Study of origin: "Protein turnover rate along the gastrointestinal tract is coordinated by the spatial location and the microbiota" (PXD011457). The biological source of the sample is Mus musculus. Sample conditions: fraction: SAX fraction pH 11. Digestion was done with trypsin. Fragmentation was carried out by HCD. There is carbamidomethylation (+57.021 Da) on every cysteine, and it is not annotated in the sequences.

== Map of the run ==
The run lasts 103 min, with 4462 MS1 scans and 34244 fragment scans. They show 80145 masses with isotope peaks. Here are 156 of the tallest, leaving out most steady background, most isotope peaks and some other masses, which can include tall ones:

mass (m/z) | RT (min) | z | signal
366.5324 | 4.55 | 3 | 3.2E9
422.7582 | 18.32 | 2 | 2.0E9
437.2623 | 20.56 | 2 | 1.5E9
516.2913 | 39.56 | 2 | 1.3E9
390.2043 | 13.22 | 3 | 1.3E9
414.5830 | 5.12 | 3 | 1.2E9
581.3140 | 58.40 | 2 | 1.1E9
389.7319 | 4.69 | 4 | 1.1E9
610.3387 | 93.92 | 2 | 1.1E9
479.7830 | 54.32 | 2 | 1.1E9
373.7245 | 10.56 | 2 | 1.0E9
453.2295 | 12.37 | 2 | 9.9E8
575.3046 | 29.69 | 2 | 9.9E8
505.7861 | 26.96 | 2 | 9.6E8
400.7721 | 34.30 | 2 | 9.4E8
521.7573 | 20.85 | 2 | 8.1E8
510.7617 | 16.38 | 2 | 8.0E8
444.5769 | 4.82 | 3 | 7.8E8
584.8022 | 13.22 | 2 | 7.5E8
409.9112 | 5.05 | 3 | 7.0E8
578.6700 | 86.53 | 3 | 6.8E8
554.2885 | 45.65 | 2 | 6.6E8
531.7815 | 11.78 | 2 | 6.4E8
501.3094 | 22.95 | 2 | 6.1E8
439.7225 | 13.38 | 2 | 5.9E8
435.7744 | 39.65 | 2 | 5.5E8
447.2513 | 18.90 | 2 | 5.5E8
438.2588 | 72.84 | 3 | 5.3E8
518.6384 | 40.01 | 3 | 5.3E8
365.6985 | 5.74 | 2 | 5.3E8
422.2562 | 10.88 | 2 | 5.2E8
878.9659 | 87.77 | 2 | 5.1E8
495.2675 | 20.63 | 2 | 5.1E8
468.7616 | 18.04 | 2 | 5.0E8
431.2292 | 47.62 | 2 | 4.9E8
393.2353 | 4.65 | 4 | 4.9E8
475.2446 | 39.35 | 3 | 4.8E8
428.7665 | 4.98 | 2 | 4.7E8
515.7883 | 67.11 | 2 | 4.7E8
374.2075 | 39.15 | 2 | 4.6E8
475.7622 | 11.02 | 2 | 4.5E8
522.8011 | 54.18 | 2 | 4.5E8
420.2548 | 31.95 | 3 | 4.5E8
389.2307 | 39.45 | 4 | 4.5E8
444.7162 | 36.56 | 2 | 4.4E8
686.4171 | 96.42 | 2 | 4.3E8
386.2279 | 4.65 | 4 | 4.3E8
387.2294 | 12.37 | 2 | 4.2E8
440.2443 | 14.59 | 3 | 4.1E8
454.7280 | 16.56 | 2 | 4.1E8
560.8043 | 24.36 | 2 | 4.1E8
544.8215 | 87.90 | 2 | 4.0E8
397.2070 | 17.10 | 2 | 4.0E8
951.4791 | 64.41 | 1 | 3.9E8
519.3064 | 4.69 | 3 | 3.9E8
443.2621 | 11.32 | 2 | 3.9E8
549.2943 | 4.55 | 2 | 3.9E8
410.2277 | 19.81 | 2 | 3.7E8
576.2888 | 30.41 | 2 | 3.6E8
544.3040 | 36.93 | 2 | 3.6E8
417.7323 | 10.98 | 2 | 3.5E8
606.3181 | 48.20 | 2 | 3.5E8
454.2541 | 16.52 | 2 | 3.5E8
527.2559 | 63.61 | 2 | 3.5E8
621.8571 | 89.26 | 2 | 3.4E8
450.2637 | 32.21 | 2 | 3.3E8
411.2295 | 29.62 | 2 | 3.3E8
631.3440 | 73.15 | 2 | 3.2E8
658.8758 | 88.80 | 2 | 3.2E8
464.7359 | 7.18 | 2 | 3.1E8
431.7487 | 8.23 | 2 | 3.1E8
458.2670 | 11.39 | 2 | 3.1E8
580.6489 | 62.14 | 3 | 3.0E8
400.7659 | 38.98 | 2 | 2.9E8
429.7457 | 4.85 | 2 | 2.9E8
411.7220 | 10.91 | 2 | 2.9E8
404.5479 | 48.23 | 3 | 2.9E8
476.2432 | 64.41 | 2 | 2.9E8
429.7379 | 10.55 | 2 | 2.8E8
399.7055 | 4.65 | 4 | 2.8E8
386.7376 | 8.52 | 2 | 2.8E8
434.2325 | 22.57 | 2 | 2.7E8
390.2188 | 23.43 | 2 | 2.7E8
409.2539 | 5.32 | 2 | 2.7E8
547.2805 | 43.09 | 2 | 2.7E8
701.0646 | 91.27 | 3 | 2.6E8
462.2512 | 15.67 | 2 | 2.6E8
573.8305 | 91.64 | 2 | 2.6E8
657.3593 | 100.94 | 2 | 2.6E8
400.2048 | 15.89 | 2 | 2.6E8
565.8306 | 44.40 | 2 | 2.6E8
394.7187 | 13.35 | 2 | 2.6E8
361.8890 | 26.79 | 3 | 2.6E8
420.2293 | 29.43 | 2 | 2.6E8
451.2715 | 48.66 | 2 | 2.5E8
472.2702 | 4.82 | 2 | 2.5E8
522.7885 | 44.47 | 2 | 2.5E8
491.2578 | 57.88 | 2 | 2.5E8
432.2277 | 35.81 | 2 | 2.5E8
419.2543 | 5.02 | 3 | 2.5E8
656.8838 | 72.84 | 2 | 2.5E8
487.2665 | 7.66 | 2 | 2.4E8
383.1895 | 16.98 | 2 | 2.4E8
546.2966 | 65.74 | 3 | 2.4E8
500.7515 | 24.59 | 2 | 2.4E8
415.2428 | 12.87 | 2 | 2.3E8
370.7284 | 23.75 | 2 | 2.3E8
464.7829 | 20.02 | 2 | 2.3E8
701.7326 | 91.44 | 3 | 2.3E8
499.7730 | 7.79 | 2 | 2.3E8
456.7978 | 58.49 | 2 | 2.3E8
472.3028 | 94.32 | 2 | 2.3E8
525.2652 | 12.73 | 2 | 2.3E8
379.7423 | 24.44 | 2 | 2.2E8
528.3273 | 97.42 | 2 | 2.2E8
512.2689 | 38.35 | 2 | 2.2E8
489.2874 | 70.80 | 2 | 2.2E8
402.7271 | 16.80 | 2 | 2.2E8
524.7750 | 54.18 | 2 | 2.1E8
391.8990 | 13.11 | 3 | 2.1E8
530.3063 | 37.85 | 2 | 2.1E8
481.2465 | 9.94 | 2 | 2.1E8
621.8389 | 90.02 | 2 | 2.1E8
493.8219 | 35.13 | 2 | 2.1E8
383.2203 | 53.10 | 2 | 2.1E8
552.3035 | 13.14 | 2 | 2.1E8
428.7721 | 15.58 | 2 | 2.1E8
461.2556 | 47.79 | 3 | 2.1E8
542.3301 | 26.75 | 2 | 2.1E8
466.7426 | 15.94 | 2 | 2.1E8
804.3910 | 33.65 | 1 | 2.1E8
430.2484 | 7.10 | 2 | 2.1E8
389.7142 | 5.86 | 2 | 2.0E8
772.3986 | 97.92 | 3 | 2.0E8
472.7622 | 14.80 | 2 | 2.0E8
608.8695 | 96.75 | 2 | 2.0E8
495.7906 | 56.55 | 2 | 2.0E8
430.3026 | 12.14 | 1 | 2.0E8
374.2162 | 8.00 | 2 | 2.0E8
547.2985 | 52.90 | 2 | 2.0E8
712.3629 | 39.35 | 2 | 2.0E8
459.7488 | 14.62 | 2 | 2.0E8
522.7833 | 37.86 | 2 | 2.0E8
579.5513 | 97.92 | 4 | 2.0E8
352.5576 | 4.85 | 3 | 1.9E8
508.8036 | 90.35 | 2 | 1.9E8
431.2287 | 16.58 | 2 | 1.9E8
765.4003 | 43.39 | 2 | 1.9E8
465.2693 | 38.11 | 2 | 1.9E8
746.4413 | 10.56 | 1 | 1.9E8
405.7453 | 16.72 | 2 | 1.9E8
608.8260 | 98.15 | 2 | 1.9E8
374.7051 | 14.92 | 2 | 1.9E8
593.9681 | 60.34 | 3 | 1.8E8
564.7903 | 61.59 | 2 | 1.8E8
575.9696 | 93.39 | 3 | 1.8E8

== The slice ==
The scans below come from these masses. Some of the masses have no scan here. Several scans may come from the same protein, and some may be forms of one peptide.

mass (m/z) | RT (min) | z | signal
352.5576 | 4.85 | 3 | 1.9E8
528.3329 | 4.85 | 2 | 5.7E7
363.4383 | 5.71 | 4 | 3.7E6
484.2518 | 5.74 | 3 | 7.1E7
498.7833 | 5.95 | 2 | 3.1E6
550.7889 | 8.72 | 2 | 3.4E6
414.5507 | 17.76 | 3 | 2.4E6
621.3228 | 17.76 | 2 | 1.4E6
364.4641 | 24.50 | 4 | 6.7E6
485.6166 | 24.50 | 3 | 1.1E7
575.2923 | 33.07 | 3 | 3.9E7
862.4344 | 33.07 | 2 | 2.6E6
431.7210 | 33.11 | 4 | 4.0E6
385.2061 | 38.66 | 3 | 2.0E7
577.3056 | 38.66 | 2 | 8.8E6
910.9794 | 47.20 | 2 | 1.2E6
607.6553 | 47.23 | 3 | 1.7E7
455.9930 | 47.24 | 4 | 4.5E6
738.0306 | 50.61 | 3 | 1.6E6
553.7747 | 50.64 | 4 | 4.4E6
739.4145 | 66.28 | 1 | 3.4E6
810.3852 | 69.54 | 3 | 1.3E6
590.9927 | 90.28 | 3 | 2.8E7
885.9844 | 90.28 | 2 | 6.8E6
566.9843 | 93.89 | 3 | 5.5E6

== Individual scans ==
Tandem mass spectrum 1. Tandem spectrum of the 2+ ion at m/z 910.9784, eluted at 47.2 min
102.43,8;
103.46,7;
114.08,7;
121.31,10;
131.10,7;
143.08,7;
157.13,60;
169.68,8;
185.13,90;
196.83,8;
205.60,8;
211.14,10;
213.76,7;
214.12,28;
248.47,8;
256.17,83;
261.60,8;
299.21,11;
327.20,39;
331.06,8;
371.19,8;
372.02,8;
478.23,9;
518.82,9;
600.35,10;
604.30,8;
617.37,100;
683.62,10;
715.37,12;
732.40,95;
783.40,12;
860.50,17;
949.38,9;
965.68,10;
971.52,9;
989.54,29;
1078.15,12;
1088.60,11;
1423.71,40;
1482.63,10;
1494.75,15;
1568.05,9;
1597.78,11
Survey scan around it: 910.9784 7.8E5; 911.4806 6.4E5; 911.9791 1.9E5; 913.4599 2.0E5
Top candidate: ALAAAGYDVEKN(+0.98)NSRIK - high
Peak identities:
617.37 y5
732.40 y6
185.13 b2
256.17 b3
157.13 a2
1423.71 y12
327.20 b4
989.54 y8
214.12 AAA internal
860.50 y7
1494.75 y13
783.40 y14++
715.37 y6-NH3
1088.60 y9
299.21 a4
600.35 y5-NH3
971.52 y8-H2O
143.08 AA internal

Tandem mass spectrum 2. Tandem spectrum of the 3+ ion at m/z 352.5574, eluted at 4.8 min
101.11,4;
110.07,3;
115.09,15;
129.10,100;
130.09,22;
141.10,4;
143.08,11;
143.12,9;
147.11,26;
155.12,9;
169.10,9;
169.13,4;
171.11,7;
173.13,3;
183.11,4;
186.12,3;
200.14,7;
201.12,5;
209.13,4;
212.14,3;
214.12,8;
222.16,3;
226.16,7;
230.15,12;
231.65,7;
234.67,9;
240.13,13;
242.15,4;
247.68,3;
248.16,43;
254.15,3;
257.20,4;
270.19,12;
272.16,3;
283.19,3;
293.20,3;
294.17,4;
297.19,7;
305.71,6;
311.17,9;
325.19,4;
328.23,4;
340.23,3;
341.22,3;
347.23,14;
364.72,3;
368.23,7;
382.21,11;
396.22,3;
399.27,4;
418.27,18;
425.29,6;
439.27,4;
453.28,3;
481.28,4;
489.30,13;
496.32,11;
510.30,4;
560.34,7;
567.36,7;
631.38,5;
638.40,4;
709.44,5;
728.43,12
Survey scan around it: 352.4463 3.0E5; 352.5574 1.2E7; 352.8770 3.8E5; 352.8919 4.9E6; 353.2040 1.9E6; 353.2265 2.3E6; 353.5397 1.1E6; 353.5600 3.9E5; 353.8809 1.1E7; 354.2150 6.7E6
Top candidate: AKKPAAAAVTK - high
Peak identities:
129.10 y1-H2O
248.16 y2
147.11 y1
130.09 y1-NH3
418.27 y4
115.09 AA-CO internal
347.23 y3
240.13 PAA internal
489.30 y5
230.15 y2-H2O
728.43 y8
496.32 b5
382.21 PAAAA internal
143.08 AA internal
169.10 PA internal
311.17 PAAA internal
143.12 AV-CO internal
214.12 AAA internal
368.23 KPAA internal
567.36 b6
171.11 AV internal
297.19 KPA internal
560.34 y6
200.14 b2
226.16 KP internal
425.29 b4
201.12 y4-NH3++
631.38 y7
709.44 b8
638.40 b7
141.10 PA-CO internal
481.28 PAAAAV internal
328.23 b3
257.20 KK internal
183.11 b2-NH3
101.11 imm. K
242.15 AAV internal
364.72 y8++
272.16 y6-NH3++

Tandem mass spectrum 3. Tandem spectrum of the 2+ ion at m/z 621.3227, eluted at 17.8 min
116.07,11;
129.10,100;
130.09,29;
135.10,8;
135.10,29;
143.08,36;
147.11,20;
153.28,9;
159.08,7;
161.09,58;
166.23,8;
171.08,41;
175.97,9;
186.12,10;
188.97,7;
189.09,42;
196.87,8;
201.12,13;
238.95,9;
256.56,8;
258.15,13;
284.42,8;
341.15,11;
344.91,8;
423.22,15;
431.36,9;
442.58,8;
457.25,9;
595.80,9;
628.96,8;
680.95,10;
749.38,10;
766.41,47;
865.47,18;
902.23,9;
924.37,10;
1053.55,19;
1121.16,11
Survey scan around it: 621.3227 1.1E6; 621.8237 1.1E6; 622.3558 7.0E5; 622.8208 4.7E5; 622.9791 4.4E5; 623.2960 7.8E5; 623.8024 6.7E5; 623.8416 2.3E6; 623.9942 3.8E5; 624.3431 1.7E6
Top candidate: TSSTVNTKFEK - high
Peak identities:
129.10 y1-H2O
161.09 a2
766.41 y6
189.09 b2
171.08 b2-H2O
130.09 y1-NH3
147.11 y1
1053.55 y9
865.47 y7
423.22 y3
201.12 TV internal
258.15 y2-H2O
749.38 y6-NH3

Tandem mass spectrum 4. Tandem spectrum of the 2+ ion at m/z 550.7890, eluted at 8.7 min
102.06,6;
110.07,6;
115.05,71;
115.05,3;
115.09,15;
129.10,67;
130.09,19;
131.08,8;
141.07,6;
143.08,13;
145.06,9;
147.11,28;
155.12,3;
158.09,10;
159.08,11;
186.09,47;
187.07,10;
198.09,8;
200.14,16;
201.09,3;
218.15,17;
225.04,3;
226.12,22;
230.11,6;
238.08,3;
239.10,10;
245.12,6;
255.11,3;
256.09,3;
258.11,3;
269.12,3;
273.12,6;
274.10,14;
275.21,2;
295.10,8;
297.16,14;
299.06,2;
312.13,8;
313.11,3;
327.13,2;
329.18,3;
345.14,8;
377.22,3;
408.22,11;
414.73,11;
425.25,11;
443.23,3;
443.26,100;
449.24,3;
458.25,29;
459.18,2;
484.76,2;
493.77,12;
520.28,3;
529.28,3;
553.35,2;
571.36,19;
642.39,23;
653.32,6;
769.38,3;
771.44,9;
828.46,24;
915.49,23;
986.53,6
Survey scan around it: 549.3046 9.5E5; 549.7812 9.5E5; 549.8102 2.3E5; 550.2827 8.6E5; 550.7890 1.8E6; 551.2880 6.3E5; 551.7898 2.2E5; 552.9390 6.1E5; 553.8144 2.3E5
Top candidate: (+43.01)-AASGEAKPQAK - fairly high
Peak identities:
443.26 y4
115.05 b1
129.10 y1-H2O
186.09 b2
458.25 y9++
147.11 y1
828.46 y8
642.39 y6
915.49 y9
226.12 PQ internal
130.09 y1-NH3
571.36 y5
218.15 y2
200.14 y2-H2O
297.16 PQA internal
274.10 SGE internal
493.77 y10++
159.08 AS internal
414.73 y8++
425.25 y4-H2O
187.07 GE internal
158.09 a2
771.44 y7
145.06 SG internal
345.14 ASGE internal
131.08 AS-CO internal
312.13 b4-H2O
141.07 AS-H2O internal
986.53 y10
102.06 imm. E
273.12 b3
245.12 a3
449.24 y9-H2O++
255.11 b3-H2O
377.22 y7-H2O++
329.18 y3-NH3
258.11 GEA internal
201.09 EA internal
256.09 SGE-H2O internal
484.76 y10-H2O++
459.18 b5

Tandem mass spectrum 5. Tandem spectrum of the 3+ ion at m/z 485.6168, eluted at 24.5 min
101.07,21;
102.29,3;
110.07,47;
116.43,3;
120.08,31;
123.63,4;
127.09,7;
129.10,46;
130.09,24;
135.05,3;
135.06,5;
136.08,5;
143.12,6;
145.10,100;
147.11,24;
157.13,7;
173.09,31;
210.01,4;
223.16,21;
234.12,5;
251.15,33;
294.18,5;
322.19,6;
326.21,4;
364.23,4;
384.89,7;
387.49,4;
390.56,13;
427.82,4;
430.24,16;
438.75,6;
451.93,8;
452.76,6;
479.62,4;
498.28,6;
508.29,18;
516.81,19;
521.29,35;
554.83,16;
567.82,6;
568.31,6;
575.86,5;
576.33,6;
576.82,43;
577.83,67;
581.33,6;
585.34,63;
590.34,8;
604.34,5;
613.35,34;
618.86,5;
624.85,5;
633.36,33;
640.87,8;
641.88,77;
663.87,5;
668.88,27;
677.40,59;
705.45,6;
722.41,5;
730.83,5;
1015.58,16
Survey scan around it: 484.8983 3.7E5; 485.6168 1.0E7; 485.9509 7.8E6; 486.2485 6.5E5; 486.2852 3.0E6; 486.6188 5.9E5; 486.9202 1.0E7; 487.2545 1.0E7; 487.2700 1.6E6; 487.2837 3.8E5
Top candidate: TALHLRARQNFK - high
Peak identities:
145.10 a2
641.88 y10++
585.34 y9++
677.40 y11++
110.07 imm. H
129.10 y1-H2O
576.82 y9-NH3++
633.36 y10-NH3++
251.15 LH internal
173.09 b2
120.08 imm. F
668.88 y11-NH3++
130.09 y1-NH3
147.11 y1
223.16 LH-CO internal
101.07 imm. Q
516.81 y8++
508.29 y8-NH3++
1015.58 y8-NH3
390.56 y9+++
451.93 y11+++
581.33 b10++
322.19 ALH internal
294.18 y2
364.23 LHL internal
479.62 precursor-H2O+++

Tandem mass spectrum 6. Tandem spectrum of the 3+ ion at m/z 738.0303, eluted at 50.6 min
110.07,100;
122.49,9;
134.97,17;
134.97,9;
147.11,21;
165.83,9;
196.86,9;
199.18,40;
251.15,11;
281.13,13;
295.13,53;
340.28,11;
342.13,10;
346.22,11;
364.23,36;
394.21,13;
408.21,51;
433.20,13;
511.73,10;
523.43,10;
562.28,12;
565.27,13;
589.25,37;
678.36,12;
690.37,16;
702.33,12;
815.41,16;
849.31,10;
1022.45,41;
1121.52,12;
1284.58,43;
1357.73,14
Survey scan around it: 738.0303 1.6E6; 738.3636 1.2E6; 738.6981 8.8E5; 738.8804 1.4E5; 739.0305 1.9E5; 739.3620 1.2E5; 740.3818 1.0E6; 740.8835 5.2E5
Top candidate: LIHEGGAHIYVCGDARNMAK - fairly high
Peak identities:
110.07 imm. H
408.21 b8++
1284.58 y11
1022.45 y9
199.18 a2
364.23 b3
147.11 y1
690.37 y6
815.41 b8
1121.52 y10
678.36 b7
346.22 b3-H2O
251.15 IH internal
511.73 y9++

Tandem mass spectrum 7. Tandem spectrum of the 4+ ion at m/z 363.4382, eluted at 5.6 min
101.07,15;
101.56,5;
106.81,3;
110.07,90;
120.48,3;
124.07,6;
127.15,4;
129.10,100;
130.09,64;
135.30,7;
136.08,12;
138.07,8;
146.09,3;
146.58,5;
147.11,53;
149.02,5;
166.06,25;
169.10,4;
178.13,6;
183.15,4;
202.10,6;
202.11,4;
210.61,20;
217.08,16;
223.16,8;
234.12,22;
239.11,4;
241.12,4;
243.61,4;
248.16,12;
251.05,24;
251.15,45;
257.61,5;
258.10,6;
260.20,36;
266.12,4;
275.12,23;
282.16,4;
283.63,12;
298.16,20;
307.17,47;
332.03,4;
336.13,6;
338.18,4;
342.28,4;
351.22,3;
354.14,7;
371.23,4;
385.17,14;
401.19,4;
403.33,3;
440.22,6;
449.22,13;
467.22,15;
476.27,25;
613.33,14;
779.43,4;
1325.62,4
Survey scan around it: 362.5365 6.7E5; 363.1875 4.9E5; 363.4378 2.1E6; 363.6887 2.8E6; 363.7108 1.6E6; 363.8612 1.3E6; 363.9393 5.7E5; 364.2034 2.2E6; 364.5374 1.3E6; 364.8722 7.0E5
Top candidate: HHQQPPHNNLTK - fairly high
Peak identities:
129.10 y1-H2O
110.07 imm. H
130.09 y1-NH3
147.11 y1
275.12 b2
101.07 imm. Q
385.17 b3-H2O
248.16 y2
138.07 b2++
202.10 b3++
257.61 b4-NH3++
266.12 b4++

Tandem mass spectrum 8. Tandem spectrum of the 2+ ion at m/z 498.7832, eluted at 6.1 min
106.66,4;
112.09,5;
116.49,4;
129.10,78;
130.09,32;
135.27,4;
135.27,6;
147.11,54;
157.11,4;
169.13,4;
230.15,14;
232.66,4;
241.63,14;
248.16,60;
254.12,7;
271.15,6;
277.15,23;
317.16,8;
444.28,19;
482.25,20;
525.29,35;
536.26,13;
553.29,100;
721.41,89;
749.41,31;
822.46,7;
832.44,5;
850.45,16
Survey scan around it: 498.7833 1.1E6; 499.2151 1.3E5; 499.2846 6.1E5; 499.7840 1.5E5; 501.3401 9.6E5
Top candidate: RNPNAPVTK - high
Peak identities:
553.29 b5
721.41 a7
129.10 y1-H2O
248.16 y2
147.11 y1
525.29 a5
130.09 y1-NH3
749.41 b7
277.15 b5++
482.25 b4
444.28 y4
850.45 b8
230.15 y2-H2O
241.63 b4++
536.26 b5-NH3
317.16 b6-NH3++
254.12 b2-NH3
822.46 a8
271.15 b2
112.09 imm. R-NH3
832.44 b8-H2O

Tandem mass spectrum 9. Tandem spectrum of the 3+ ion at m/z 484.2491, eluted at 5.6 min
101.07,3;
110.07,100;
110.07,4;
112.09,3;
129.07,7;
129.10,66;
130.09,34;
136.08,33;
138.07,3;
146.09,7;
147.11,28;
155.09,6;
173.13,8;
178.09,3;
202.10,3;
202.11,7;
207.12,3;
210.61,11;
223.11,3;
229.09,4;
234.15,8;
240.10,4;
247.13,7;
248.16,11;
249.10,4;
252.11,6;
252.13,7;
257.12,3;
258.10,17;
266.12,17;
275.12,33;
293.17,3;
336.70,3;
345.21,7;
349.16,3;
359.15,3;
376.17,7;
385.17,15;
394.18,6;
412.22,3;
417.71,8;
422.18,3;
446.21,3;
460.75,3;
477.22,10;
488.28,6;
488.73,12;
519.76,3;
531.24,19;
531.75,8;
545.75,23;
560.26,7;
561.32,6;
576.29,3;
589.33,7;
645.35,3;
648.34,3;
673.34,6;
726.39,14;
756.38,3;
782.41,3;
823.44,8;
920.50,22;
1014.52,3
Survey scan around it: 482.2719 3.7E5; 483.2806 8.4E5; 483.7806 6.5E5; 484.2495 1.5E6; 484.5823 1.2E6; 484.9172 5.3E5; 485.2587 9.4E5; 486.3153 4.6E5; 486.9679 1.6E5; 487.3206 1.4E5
The same neutral mass as scan 7, at another charge and at about the same time. The peaks in common include scan 7's b2, b2++, b3++, b4++, y1 and y2.
Top candidate: HHQQPPHNNLTK - high
Peak identities:
110.07 imm. H
129.10 y1-H2O
130.09 y1-NH3
275.12 b2
147.11 y1
545.75 b9++
920.50 y8
531.24 b4
266.12 b4++
385.17 b3-H2O
726.39 y6
488.73 b8++
248.16 y2
823.44 y7
247.13 a2
560.26 PPHNN internal
589.33 y5
394.18 HQQ internal
252.11 HN internal
673.34 PPHNNL internal
229.09 NN internal
101.07 imm. Q
446.21 PPHN internal
576.29 PHNNL internal
138.07 b2++
412.22 y7++
349.16 PHN internal
202.10 b3++
257.12 QQ internal
460.75 y8++

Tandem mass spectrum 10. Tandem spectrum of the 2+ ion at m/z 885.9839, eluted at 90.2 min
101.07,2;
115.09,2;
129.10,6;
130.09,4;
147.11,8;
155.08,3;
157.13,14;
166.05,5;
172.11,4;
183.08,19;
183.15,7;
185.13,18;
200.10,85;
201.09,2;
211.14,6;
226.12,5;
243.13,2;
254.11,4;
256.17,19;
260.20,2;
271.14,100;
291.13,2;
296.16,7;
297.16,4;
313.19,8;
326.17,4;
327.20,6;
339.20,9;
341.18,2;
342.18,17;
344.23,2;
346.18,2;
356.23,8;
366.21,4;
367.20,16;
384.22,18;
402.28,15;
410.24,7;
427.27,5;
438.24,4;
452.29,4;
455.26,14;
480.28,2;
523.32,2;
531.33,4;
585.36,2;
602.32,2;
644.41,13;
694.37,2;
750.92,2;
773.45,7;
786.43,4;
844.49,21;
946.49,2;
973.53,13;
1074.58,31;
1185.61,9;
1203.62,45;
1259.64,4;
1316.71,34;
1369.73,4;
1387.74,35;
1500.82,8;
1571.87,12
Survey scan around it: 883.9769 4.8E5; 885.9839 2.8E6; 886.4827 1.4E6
Top candidate: AQALAIETEAELERVK - high
Peak identities:
271.14 b3
200.10 b2
1203.62 y10
1387.74 y12
1316.71 y11
1074.58 y9
844.49 y7
183.08 b2-NH3
256.17 ALA internal
185.13 AL internal
384.22 b4
367.20 b4-NH3
402.28 y3
455.26 b5
157.13 AL-CO internal
973.53 y8
644.41 y5
1571.87 y14
1185.61 y10-H2O
147.11 y1
356.23 a4
1500.82 y13
313.19 QAL internal
773.45 y6
129.10 y1-H2O
427.27 a5
531.33 y4
438.24 b5-NH3
254.11 b3-NH3
130.09 y1-NH3
786.43 y14++
172.11 a2
366.21 b4-H2O
1369.73 y12-H2O
201.09 EA internal
694.37 y12++
602.32 y10++
750.92 y13++
243.13 IE internal
101.07 imm. Q

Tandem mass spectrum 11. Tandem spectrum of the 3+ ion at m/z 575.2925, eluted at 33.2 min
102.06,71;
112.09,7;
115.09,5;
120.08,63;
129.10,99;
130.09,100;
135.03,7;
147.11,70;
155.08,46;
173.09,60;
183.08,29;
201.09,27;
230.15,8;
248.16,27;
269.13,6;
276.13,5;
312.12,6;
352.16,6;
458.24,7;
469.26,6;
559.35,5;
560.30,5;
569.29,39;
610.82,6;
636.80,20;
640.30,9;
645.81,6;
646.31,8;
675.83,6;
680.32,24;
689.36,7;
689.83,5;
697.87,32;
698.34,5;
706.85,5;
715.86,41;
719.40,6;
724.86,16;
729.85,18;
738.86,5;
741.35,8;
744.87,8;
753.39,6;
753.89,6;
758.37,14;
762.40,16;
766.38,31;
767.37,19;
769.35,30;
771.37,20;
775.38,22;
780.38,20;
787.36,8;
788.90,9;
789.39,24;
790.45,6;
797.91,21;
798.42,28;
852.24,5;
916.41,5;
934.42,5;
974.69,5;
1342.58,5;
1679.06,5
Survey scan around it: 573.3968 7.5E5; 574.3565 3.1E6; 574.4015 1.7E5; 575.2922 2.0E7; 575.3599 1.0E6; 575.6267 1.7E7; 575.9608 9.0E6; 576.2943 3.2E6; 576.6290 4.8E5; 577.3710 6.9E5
Top candidate: EAETRAEFAERSVTK - high
Peak identities:
130.09 y1-NH3
129.10 y1-H2O
102.06 a1
147.11 y1
120.08 imm. F
173.09 a2
697.87 y12++
769.35 b7-H2O
183.08 b2-H2O
798.42 y14++ isotope
248.16 y2
201.09 b2
680.32 b12-H2O++
789.39 b14++
797.91 y14++
780.38 b14-H2O++
636.80 b11-H2O++
729.85 b13-H2O++
762.40 y13++
788.90 y14-H2O++
640.30 b6-H2O
230.15 y2-H2O
646.31 b11++ isotope
787.36 b7
689.36 y12-NH3++
112.09 imm. R-NH3
458.24 AETR internal
645.81 b11++
753.89 y13-NH3++
790.45 y7
753.39 y13-H2O++
719.40 y6
312.12 b3-H2O
469.26 y8++
916.41 b8-H2O
560.30 y10-H2O++
738.86 b13++

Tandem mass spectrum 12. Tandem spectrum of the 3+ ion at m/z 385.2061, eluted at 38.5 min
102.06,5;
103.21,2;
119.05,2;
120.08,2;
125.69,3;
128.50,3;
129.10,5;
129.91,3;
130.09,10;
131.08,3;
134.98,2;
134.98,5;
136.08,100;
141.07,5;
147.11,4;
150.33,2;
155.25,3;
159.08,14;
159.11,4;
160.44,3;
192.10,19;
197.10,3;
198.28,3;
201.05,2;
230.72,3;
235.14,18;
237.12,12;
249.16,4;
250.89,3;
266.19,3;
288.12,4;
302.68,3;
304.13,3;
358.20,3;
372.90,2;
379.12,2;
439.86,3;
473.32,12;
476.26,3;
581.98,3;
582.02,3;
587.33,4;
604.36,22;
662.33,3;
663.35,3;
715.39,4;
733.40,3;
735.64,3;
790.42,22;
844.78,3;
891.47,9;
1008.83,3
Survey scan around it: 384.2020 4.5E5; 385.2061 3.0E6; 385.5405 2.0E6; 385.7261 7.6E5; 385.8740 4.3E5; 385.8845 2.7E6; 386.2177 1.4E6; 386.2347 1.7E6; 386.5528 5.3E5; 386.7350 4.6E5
Top candidate: VYTGEMGRLK - high
Peak identities:
136.08 imm. Y
604.36 y5
790.42 y7
235.14 a2
159.08 TG internal
473.32 y4
130.09 y1-NH3
891.47 y8
129.10 y1-H2O
102.06 imm. E
141.07 TG-H2O internal
587.33 y5-NH3
147.11 y1
288.12 TGE internal
715.39 y6-H2O
302.68 y5++
733.40 y6
131.08 TG-CO internal
358.20 y6-H2O++

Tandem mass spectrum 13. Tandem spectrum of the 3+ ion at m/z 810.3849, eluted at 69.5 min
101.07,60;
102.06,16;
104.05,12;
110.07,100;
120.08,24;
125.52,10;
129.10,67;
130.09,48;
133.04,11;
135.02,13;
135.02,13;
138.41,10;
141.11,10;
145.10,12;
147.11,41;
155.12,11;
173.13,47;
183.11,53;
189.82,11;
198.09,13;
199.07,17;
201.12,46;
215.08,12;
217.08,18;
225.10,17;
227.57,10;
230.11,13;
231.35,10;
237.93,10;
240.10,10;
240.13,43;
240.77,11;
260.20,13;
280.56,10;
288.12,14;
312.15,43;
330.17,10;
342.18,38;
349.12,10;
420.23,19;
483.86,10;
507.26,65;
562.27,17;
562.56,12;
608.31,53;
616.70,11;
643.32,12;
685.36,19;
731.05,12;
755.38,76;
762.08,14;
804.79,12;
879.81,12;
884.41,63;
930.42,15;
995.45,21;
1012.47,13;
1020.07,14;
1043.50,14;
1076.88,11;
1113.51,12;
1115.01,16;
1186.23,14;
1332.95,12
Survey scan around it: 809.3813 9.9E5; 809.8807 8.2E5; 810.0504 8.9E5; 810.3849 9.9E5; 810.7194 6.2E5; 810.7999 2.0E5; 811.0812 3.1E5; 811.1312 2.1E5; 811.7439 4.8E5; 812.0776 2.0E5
Top candidate: LSEAAGRVGSDASSQQEFTSCLK picked at isotope +1 - fairly high
Peak identities:
755.38 y6
129.10 y1-H2O
507.26 y4
884.41 y7
101.07 imm. Q
183.11 b2-H2O
608.31 y5
130.09 y1-NH3
173.13 a2
201.12 b2
312.15 b3-H2O
147.11 y1
120.08 imm. F
995.45 y8-NH3
685.36 b7
420.23 y3
217.08 SE internal
199.07 SE-H2O internal
102.06 imm. E
288.12 SEA internal
1043.50 b11
260.20 y2
1012.47 y8
133.04 imm. C(cam)
330.17 b3
349.12 TSC internal

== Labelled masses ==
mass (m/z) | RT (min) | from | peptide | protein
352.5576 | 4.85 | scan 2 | AKKPAAAAVTK | H1-2
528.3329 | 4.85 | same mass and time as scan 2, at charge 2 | AKKPAAAAVTK | H1-2
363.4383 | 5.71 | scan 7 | HHQQPPHNNLTK | Plekha6
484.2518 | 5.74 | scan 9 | HHQQPPHNNLTK | Plekha6
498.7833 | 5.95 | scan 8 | RNPNAPVTK | Plekha6
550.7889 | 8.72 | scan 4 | (+43.01)-AASGEAKPQAK | H1-2
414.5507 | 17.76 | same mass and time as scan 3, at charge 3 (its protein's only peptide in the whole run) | TSSTVNTKFEK | Slc4a7 (rests on one peptide)
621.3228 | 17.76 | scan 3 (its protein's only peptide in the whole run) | TSSTVNTKFEK | Slc4a7 (rests on one peptide)
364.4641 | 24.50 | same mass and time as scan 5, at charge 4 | TALHLRARQNFK | Mvp
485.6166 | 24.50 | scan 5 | TALHLRARQNFK | Mvp
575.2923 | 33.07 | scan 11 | EAETRAEFAERSVTK | Tpm1
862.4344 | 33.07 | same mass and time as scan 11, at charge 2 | EAETRAEFAERSVTK | Tpm1
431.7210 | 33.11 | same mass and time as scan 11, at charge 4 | EAETRAEFAERSVTK | Tpm1
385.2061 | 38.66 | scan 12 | VYTGEMGRLK | Por
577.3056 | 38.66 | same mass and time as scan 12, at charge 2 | VYTGEMGRLK | Por
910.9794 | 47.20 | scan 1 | ALAAAGYDVEKN(+0.98)NSRIK | H1-2 (or a close relative)
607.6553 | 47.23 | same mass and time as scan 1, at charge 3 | ALAAAGYDVEKN(+0.98)NSRIK | H1-2 (or a close relative)
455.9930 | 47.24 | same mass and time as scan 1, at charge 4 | ALAAAGYDVEKN(+0.98)NSRIK | H1-2 (or a close relative)
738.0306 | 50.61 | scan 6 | LIHEGGAHIYVCGDARNMAK | Por
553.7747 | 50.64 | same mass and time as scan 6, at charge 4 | LIHEGGAHIYVCGDARNMAK | Por
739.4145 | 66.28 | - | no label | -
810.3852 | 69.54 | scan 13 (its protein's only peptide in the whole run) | LSEAAGRVGSDASSQQEFTSCLK picked at isotope +1 | Pex19 (rests on one peptide)
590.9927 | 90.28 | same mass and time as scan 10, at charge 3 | AQALAIETEAELERVK | Mvp
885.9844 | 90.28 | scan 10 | AQALAIETEAELERVK | Mvp
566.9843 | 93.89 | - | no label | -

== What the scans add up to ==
- Scans 1, 2 and 4: 3 peptides of Histone H1.2 (H1-2, P15864). These scans cover residues 65-81, 111-121 and 158-168 of its 212 residues. 1 of the peptides could also come from a close relative.
- Scans 5 and 10: 2 peptides of Major vault protein (Mvp, Q9EQK5). These scans cover residues 225-236 and 748-763 of its 861 residues.
- Scans 6 and 12: 2 peptides of NADPH--cytochrome P450 reductase (Por, P37040). These scans cover residues 258-267 and 619-638 of its 678 residues.
- Scans 7, 8 and 9: 2 peptides of Pleckstrin homology domain-containing family A member 6 (Plekha6, Q7TQG1). These scans cover residues 54-62 and 189-200 of its 1173 residues.